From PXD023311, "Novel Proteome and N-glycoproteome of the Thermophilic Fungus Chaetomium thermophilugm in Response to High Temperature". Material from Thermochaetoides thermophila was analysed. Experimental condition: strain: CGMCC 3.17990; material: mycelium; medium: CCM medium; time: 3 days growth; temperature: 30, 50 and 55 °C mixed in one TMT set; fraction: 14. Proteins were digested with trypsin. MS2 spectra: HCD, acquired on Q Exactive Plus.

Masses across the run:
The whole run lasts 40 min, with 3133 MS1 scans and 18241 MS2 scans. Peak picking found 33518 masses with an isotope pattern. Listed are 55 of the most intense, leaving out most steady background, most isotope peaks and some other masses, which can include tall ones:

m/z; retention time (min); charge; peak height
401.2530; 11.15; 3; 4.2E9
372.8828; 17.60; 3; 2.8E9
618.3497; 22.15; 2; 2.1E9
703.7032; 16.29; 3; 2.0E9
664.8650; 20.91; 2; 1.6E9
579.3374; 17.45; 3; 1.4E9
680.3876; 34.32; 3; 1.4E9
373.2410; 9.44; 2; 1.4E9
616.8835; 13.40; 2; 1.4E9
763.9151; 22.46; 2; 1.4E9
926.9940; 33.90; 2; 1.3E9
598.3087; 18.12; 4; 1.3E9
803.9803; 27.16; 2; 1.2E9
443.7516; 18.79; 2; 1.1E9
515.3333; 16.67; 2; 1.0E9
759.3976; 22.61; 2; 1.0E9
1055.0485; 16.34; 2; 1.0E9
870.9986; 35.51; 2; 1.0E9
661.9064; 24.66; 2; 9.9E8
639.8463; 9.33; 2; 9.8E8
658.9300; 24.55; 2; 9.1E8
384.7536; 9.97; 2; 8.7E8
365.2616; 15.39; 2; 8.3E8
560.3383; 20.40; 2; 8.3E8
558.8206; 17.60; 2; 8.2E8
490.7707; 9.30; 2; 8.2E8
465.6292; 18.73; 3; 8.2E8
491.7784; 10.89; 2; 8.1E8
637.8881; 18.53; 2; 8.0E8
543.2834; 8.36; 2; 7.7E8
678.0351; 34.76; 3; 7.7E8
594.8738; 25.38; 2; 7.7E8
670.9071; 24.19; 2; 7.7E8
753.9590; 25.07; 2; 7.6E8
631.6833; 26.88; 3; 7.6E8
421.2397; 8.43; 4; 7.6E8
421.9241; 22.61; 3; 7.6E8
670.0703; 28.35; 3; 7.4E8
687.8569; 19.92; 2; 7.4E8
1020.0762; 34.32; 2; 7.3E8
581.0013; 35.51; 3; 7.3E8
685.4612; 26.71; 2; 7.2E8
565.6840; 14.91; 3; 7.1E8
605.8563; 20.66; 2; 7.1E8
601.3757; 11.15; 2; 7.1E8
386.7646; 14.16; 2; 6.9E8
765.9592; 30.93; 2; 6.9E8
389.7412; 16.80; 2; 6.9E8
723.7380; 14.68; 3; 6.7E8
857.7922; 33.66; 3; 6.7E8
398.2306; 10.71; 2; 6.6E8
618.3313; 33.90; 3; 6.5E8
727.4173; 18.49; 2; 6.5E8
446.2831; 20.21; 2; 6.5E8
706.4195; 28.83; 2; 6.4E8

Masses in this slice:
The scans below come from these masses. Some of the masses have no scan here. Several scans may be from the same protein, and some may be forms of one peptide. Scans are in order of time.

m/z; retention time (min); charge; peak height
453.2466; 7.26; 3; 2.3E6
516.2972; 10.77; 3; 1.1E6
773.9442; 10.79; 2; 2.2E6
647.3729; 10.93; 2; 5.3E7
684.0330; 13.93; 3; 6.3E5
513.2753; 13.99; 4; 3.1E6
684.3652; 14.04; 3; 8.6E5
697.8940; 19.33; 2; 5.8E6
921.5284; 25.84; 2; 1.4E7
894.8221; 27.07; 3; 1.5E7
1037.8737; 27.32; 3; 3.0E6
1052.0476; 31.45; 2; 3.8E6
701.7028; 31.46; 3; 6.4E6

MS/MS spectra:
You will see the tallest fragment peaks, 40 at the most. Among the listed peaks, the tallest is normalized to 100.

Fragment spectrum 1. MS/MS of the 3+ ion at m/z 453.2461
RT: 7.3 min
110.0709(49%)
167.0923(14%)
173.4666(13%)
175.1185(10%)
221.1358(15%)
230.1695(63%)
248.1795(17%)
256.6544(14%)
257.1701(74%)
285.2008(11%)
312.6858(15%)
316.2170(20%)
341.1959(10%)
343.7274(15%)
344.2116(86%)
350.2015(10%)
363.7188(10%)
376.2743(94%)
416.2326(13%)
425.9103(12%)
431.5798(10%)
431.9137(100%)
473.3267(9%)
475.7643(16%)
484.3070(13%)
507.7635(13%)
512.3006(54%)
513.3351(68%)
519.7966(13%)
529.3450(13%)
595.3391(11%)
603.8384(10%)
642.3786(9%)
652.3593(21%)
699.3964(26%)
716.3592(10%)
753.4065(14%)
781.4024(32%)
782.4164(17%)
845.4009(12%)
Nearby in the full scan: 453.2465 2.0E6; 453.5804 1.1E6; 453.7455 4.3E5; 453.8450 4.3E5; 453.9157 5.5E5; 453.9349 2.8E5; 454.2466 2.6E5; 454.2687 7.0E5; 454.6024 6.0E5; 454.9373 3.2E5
Peak assignments: 376.2743 y1 +K[+229.1629]; 513.3351 y2 +H; 257.1701 y2 2+; 642.3786 y3 +E; 699.3964 y4 +G; 350.2015 y4 2+; 507.7635 y7 2+ +PAM[+15.9949]; 344.2116 b1 +[+229.1629]-N; 512.3006 b3 +PA; 716.3592 b5 +M[+15.9949]G; 845.4009 b6 +E; 312.6858 y3-H2O 2+; 341.1959 y4-H2O 2+; 475.7643 y7-CH4SO 2+; 595.3391 b4-CH4SO; 652.3593 b5-CH4SO; 781.4024 b6-CH4SO; 316.2170 a1; 484.3070 a3; 431.9137 p-CH4SO 3+; 110.0709 Imm-H; 230.1695 tag ion
Plausible peptides:
  [+229.1629]-NPAM[+15.9949]GEHK[+229.1629] - 0.99

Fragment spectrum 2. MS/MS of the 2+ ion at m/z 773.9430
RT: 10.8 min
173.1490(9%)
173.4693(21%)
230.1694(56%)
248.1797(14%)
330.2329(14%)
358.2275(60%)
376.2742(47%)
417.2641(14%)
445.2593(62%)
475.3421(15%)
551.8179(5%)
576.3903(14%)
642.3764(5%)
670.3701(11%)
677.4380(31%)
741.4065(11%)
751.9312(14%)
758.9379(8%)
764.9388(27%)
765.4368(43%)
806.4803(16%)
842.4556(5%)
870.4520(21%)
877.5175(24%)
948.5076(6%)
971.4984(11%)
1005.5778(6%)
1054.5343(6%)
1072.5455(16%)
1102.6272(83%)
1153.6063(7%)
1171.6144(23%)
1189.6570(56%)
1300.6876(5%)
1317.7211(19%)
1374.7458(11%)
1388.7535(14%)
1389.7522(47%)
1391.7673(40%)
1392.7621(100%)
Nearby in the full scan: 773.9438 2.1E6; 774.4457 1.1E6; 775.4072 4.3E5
Peak assignments: 376.2742 y1 +K[+229.1629]; 475.3421 y2 +V; 576.3903 y3 +T; 677.4380 y4 +T; 806.4803 y5 +E; 877.5175 y6 +A; 1005.5778 y7 +Q; 1102.6272 y8 +P; 551.8179 y8 2+; 1189.6570 y9 +S; 358.2275 b1 +[+229.1629]-Q; 445.2593 b2 +S; 670.3701 b4 +PQ; 741.4065 b5 +A; 870.4520 b6 +E; 971.4984 b7 +T; 1072.5455 b8 +T; 1171.6144 b9 +V; 1054.5343 b8-H2O; 1153.6063 b9-H2O; 330.2329 a1; 417.2641 a2; 642.3764 a4; 842.4556 a6; 764.9388 p-H2O 2+; 765.4368 p-NH3 2+; 230.1694 tag ion
Plausible peptides:
  [+229.1629]-QSPQAETTVK[+229.1629] - 0.99

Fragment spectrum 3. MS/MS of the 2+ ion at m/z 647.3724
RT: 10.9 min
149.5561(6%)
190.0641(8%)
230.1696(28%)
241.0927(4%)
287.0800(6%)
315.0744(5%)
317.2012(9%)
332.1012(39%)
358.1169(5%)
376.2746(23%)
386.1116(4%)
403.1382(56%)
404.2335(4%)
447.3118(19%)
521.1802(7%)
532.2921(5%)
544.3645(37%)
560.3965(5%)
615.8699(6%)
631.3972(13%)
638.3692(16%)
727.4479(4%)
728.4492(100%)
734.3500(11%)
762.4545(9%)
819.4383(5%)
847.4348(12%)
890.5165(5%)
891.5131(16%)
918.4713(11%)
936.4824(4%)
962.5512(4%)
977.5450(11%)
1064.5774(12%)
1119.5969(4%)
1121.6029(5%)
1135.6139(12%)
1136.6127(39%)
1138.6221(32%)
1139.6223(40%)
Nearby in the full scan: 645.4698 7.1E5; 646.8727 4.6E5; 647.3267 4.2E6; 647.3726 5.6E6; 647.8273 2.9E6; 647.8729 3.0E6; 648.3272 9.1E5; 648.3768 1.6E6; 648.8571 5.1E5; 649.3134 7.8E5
Peak assignments: 376.2746 y1 +K[+229.1629]; 762.4545 y5; 890.5165 y6 +Q; 977.5450 y7 +S; 317.2012 b1 +[+229.1629]-S; 404.2335 b2 +S; 532.2921 b3 +Q; 918.4713 b7; 638.3692 p-H2O 2+; 230.1696 tag ion
Plausible peptides:
  [+229.1629]-SSQEGTVK[+229.1629] - 0.50
  anything else - 0.50

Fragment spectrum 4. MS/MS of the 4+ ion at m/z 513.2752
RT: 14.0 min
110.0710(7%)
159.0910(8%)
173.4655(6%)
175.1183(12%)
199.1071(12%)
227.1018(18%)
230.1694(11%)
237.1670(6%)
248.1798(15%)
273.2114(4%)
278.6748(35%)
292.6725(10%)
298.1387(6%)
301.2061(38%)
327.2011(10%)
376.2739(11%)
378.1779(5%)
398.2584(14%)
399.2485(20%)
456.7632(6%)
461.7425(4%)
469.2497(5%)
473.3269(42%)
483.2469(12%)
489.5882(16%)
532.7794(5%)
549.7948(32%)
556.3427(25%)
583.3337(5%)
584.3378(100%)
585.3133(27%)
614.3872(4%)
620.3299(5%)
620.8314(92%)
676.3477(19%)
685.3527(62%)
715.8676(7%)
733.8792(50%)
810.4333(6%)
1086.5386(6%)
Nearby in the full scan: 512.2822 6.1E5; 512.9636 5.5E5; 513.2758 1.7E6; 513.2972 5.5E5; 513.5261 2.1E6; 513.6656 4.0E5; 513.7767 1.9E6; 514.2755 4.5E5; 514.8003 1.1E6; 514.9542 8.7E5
Peak assignments: 175.1183 y1 +R; 399.2485 y4 2+ +K[+229.1629]QH; 456.7632 y5 2+ +D; 549.7948 y7 2+ +GE; 585.3133 y8 2+ +A; 620.8314 y9 2+ +A; 685.3527 y10 2+ +E; 733.8792 y11 2+ +P; 489.5882 y11 3+; 301.2061 b1 +[+229.1629]-A; 398.2584 b2 +P; 584.3378 b3 +W; 810.4333 b5 +PE; 676.3477 y10-H2O 2+; 273.2114 a1; 556.3427 a3; 199.1071 int PE-CO; 227.1018 int PE; 298.1387 int PEA; 110.0710 Imm-H; 159.0910 Imm-W; 230.1694 tag ion
Plausible peptides:
  [+229.1629]-APWPEAAGEDK[+229.1629]QHR - 0.99

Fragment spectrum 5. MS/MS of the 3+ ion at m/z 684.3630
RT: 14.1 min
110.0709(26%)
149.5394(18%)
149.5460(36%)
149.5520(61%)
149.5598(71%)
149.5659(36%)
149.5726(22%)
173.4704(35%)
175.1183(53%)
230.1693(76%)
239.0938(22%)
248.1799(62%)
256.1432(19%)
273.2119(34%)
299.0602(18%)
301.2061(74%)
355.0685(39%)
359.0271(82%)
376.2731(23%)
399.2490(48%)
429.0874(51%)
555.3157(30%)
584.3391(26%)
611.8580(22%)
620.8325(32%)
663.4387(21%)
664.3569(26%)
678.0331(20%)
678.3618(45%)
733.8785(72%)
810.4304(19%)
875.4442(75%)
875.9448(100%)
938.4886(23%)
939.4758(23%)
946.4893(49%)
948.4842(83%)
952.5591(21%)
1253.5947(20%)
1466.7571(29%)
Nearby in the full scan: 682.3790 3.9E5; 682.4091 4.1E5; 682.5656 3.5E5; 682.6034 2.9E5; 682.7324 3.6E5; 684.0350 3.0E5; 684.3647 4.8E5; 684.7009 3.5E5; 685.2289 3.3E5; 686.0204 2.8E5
Peak assignments: 175.1183 y1 +R; 399.2490 y4 2+ +K[+229.1629]QH; 620.8325 y9 2+; 1466.7571 y11 +PE; 733.8785 y11 2+; 875.4442 y13 2+ +PW; 301.2061 b1 +[+229.1629]-A; 584.3391 b3 +PW; 810.4304 b5 +PE; 1253.5947 b10; 938.4886 b13 2+ +K[+229.1629]QH; 273.2119 a1; 678.0331 p-H2O 3+; 678.3618 p-NH3 3+; 110.0709 Imm-H; 230.1693 tag ion; 875.9448 y13 2+ isotope
Plausible peptides:
  [+229.1629]-APWPEAAGEDK[+229.1629]QHR as its M+1 isotope - 0.50
  anything else - 0.50

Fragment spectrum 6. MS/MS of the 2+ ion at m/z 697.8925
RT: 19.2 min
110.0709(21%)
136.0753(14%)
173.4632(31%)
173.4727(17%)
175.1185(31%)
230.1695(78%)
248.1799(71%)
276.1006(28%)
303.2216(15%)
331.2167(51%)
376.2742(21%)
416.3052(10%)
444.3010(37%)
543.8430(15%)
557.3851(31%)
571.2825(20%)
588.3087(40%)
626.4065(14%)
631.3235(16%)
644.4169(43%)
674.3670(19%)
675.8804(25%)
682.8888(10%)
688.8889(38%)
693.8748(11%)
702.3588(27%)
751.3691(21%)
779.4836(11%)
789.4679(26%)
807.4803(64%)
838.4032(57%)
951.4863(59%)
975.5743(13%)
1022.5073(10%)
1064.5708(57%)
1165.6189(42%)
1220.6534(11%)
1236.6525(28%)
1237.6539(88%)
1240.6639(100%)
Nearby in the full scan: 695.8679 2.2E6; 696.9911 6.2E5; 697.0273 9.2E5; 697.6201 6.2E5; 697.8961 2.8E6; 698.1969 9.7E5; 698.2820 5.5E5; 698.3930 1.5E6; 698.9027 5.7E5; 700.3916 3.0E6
Peak assignments: 175.1185 y1 +R; 588.3087 y6; 751.3691 y7 +Y; 838.4032 y8 +S; 951.4863 y9 +L; 1064.5708 y10 +I; 331.2167 b1 +[+229.1629]-T; 444.3010 b2 +I; 557.3851 b3 +L; 644.4169 b4 +S; 807.4803 b5 +Y; 975.5743 b7 +PA; 571.2825 y6-NH3; 626.4065 b4-H2O; 789.4679 b5-H2O; 303.2216 a1; 416.3052 a2; 779.4836 a5; 688.8889 p-H2O 2+; 136.0753 Imm-Y; 230.1695 tag ion
Plausible peptides:
  [+229.1629]-TILSYPASTGR - 0.99

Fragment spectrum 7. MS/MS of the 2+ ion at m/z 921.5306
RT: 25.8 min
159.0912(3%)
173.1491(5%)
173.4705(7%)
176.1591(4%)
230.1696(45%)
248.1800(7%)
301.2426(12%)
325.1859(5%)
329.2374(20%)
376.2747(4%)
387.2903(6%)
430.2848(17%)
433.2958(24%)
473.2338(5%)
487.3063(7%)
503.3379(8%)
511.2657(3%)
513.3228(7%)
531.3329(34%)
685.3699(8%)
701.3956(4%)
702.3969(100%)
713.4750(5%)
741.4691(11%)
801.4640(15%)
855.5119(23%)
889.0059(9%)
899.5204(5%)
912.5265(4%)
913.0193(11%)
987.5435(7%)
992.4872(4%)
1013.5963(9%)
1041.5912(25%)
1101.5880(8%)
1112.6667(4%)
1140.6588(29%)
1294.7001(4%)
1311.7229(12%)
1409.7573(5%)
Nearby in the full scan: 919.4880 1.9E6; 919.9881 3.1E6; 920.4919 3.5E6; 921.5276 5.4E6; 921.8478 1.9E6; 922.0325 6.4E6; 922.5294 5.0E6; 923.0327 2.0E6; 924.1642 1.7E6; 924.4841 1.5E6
Peak assignments: 376.2747 y1 +K[+229.1629]; 702.3969 y4 +PGD[+57.0215]; 801.4640 y5 +V; 987.5435 y6 +W; 1101.5880 y7 +N; 1311.7229 y9 +PI; 329.2374 b1 +[+229.1629]-V; 430.2848 b2 +T; 531.3329 b3 +T; 741.4691 b5 +PI; 855.5119 b6 +N; 1041.5912 b7 +W; 1140.6588 b8 +V; 685.3699 y4-NH3; 1294.7001 y9-NH3; 513.3228 b3-H2O; 301.2426 a1; 503.3379 a3; 713.4750 a5; 1013.5963 a7; 1112.6667 a8; 912.5265 p-H2O 2+; 913.0193 p-NH3 2+; 325.1859 int PIN; 511.2657 int PINW; 159.0912 Imm-W; 230.1696 tag ion
Plausible peptides:
  [+229.1629]-VTTPINWVPGD[+57.0215]K[+229.1629] - 0.45
  [+229.1629]-VTTPINWVPD[+57.0215]GK[+229.1629] - 0.25
  anything else - 0.30

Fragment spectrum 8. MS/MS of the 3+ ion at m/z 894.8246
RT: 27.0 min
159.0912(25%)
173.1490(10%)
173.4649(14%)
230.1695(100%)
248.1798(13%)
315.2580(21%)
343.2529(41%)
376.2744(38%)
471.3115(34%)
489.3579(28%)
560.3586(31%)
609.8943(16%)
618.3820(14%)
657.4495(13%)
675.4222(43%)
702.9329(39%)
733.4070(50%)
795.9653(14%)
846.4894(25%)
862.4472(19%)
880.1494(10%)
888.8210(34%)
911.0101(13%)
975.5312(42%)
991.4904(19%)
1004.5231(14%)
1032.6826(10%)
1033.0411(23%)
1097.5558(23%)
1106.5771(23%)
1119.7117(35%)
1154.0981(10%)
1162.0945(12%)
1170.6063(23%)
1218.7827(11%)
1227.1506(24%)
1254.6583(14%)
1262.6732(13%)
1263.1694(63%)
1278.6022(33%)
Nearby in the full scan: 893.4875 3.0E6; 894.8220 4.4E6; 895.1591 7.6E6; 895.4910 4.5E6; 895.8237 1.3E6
Peak assignments: 376.2744 y1 +K[+229.1629]; 489.3579 y2 +L; 675.4222 y4 +GE; 1032.6826 y5 +K[+229.1629]; 1119.7117 y6 +S; 560.3586 y6 2+; 1218.7827 y7 +V; 609.8943 y7 2+; 702.9329 y8 2+ +W; 795.9653 y10 2+ +GE; 846.4894 y11 2+ +T; 911.0101 y12 2+ +E; 975.5312 y13 2+ +E; 1106.5771 y15 2+ +FD; 1170.6063 y16 2+ +Q; 343.2529 b1 +[+229.1629]-L; 471.3115 b2 +Q; 618.3820 b3 +F; 733.4070 b4 +D; 862.4472 b5 +E; 991.4904 b6 +E; 1278.6022 b9 +TGE; 1004.5231 b13 2+; 1033.0411 b14 2+ +G; 1097.5558 b15 2+ +E; 1154.0981 b16 2+ +L; 1162.0945 y16-NH3 2+; 315.2580 a1; 888.8210 p-H2O 3+; 159.0912 Imm-W; 230.1695 tag ion
Plausible peptides:
  [+229.1629]-LQFDEETGEWVSK[+229.1629]GELK[+229.1629] - 0.99

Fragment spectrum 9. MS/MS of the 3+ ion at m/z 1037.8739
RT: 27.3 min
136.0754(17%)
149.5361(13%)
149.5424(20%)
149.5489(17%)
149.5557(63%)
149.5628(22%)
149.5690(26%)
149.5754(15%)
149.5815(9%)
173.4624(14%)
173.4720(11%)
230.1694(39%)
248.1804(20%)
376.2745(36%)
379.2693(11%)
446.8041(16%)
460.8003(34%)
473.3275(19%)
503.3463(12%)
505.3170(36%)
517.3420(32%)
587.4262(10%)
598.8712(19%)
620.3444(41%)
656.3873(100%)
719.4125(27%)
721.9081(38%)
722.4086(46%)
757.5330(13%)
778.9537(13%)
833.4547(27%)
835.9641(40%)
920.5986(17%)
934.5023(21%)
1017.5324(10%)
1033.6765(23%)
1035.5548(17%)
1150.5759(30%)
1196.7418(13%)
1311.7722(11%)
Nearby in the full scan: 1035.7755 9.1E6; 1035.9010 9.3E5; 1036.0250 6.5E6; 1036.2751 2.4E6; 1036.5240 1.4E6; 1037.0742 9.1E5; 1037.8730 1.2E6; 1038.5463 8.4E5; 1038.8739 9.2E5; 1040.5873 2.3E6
Peak assignments: 376.2745 y1 +K[+229.1629]; 505.3170 y2 +E; 620.3444 y3 +D; 719.4125 y4 +V; 833.4547 y5 +N; 934.5023 y6 +T; 1035.5548 y7 +T; 1150.5759 y8 +D; 587.4262 b1 +[+229.1629]-K[+229.1629]; 757.5330 b3 +VA; 379.2693 b3 2+; 920.5986 b4 +Y; 460.8003 b4 2+; 1033.6765 b5 +L; 517.3420 b5 2+; 1196.7418 b6 +Y; 598.8712 b6 2+; 1311.7722 b7 +D; 656.3873 b7 2+; 721.9081 b8 2+ +M; 835.9641 b10 2+ +ID; 1017.5324 y7-H2O; 136.0754 Imm-Y; 230.1694 tag ion; 722.4086 b8 2+ isotope
Plausible peptides:
  [+229.1629]-K[+229.1629]VAYLYDMIDYQDTTNVDEK[+229.1629] - 0.99

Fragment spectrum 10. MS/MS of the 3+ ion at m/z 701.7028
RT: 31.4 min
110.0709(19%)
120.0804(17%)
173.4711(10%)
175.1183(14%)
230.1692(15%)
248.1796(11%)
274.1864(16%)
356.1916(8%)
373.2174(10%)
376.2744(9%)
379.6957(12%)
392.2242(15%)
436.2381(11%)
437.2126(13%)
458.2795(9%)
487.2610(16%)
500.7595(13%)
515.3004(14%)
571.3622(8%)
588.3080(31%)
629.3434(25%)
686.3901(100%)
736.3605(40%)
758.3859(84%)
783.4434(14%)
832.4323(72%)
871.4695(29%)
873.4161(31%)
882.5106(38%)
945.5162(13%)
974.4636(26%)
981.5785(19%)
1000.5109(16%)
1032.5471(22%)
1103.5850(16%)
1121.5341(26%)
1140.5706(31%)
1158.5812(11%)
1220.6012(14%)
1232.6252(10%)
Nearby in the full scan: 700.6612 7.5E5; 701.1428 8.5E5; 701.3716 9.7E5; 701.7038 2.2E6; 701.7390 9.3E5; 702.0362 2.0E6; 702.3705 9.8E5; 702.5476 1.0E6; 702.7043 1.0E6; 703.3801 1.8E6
Peak assignments: 175.1183 y1 +R; 373.2174 y3 +PT; 487.2610 y4 +N; 588.3080 y5 +T; 832.4323 y7 +MI; 945.5162 y8 +I; 1032.5471 y9 +S; 1103.5850 y10 +A; 1232.6252 y11 +E; 515.3004 b3 +[+229.1629]-DGI; 629.3434 b4 +N; 758.3859 b5 +E; 871.4695 b6 +L; 1000.5109 b7 +E; 1158.5812 b9 +AS; 356.1916 y3-NH3; 1140.5706 b9-H2O; 230.1692 tag ion
Plausible peptides:
  [+229.1629]-DGINELEASIMITNPTR - 0.99

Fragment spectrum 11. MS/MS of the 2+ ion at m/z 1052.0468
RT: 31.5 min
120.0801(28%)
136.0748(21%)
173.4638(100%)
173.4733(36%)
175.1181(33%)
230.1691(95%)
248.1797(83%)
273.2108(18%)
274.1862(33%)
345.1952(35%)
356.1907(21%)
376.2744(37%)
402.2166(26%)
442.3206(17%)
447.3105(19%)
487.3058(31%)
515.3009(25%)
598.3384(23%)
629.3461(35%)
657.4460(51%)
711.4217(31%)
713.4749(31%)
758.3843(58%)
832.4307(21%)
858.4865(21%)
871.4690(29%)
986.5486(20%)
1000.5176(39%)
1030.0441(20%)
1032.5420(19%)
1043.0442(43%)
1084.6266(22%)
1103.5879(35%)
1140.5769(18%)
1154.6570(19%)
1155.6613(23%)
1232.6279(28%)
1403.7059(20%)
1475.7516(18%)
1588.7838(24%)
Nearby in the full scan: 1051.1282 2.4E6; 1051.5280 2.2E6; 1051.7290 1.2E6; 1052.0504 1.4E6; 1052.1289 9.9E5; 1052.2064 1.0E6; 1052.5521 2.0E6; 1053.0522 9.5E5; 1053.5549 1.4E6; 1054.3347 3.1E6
The same neutral mass as scan 10, in a different charge state and at about the same time. Recurring here: scan 10's b5, b6, b7, y1, y7, y9, y10 and y11.
Peak assignments: 175.1181 y1 +R; 832.4307 y7; 1032.5420 y9 +SI; 1103.5879 y10 +A; 1232.6279 y11 +E; 1588.7838 y14 +NEL; 345.1952 b1 +[+229.1629]-D; 402.2166 b2 +G; 515.3009 b3 +I; 629.3461 b4 +N; 758.3843 b5 +E; 871.4690 b6 +L; 1000.5176 b7 +E; 356.1907 y3-NH3; 1140.5769 b9-H2O; 487.3058 a3; 1043.0442 p-H2O 2+; 230.1691 tag ion
Plausible peptides:
  [+229.1629]-DGINELEASIMITNPTR - 0.99

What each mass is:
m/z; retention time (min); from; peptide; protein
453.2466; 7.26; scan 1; [+229.1629]-NPAM[+15.9949]GEHK[+229.1629]; glutamine--tRNA ligase (G0S470)
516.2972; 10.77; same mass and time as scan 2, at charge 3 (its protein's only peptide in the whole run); [+229.1629]-QSPQAETTVK[+229.1629]; Translation initiation factor 3 C-terminal domain-containing protein (G0S810) (rests on one peptide)
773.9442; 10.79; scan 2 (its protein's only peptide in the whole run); [+229.1629]-QSPQAETTVK[+229.1629]; Translation initiation factor 3 C-terminal domain-containing protein (G0S810) (rests on one peptide)
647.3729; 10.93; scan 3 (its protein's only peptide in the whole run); [+229.1629]-SSQEGTVK[+229.1629] (uncertain); Uncharacterized protein (G0S3S4), if the peptide is right (rests on one peptide)
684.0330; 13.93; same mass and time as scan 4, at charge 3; [+229.1629]-APWPEAAGEDK[+229.1629]QHR; glutamine--tRNA ligase (G0S470)
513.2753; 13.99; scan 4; [+229.1629]-APWPEAAGEDK[+229.1629]QHR; glutamine--tRNA ligase (G0S470)
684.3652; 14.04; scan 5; [+229.1629]-APWPEAAGEDK[+229.1629]QHR as its M+1 isotope (uncertain); glutamine--tRNA ligase (G0S470), if the peptide is right
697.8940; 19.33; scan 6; [+229.1629]-TILSYPASTGR; Putative mitochondrial peroxiredoxin prx1 protein (G0SAT5)
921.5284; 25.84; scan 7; [+229.1629]-VTTPINWVPGD[+57.0215]K[+229.1629] (only a guess); Putative mitochondrial peroxiredoxin prx1 protein (G0SAT5), if the peptide is right
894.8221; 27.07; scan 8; [+229.1629]-LQFDEETGEWVSK[+229.1629]GELK[+229.1629]; glutamine--tRNA ligase (G0S470)
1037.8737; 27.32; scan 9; [+229.1629]-K[+229.1629]VAYLYDMIDYQDTTNVDEK[+229.1629]; Putative mitochondrial peroxiredoxin prx1 protein (G0SAT5)
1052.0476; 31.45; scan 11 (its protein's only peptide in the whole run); [+229.1629]-DGINELEASIMITNPTR; L-asparaginase-like protein (G0SAB3) (rests on one peptide)
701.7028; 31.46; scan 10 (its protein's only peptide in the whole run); [+229.1629]-DGINELEASIMITNPTR; L-asparaginase-like protein (G0SAB3) (rests on one peptide)

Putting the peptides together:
- Scans 1, 4 and 8: 3 peptides of glutamine--tRNA ligase (CTHT_0030930, G0S470, Chaetomium thermophilum). These scans cover residues 30-46, 458-465 and 600-613 of its 655 residues. Scan 5 may belong here too.
- Scans 6 and 9: 2 peptides of Putative mitochondrial peroxiredoxin prx1 protein (CTHT_0047710, G0SAT5, Chaetomium thermophilum). These scans cover residues 110-129 and 149-159 of its 225 residues. Scan 7 may belong here too.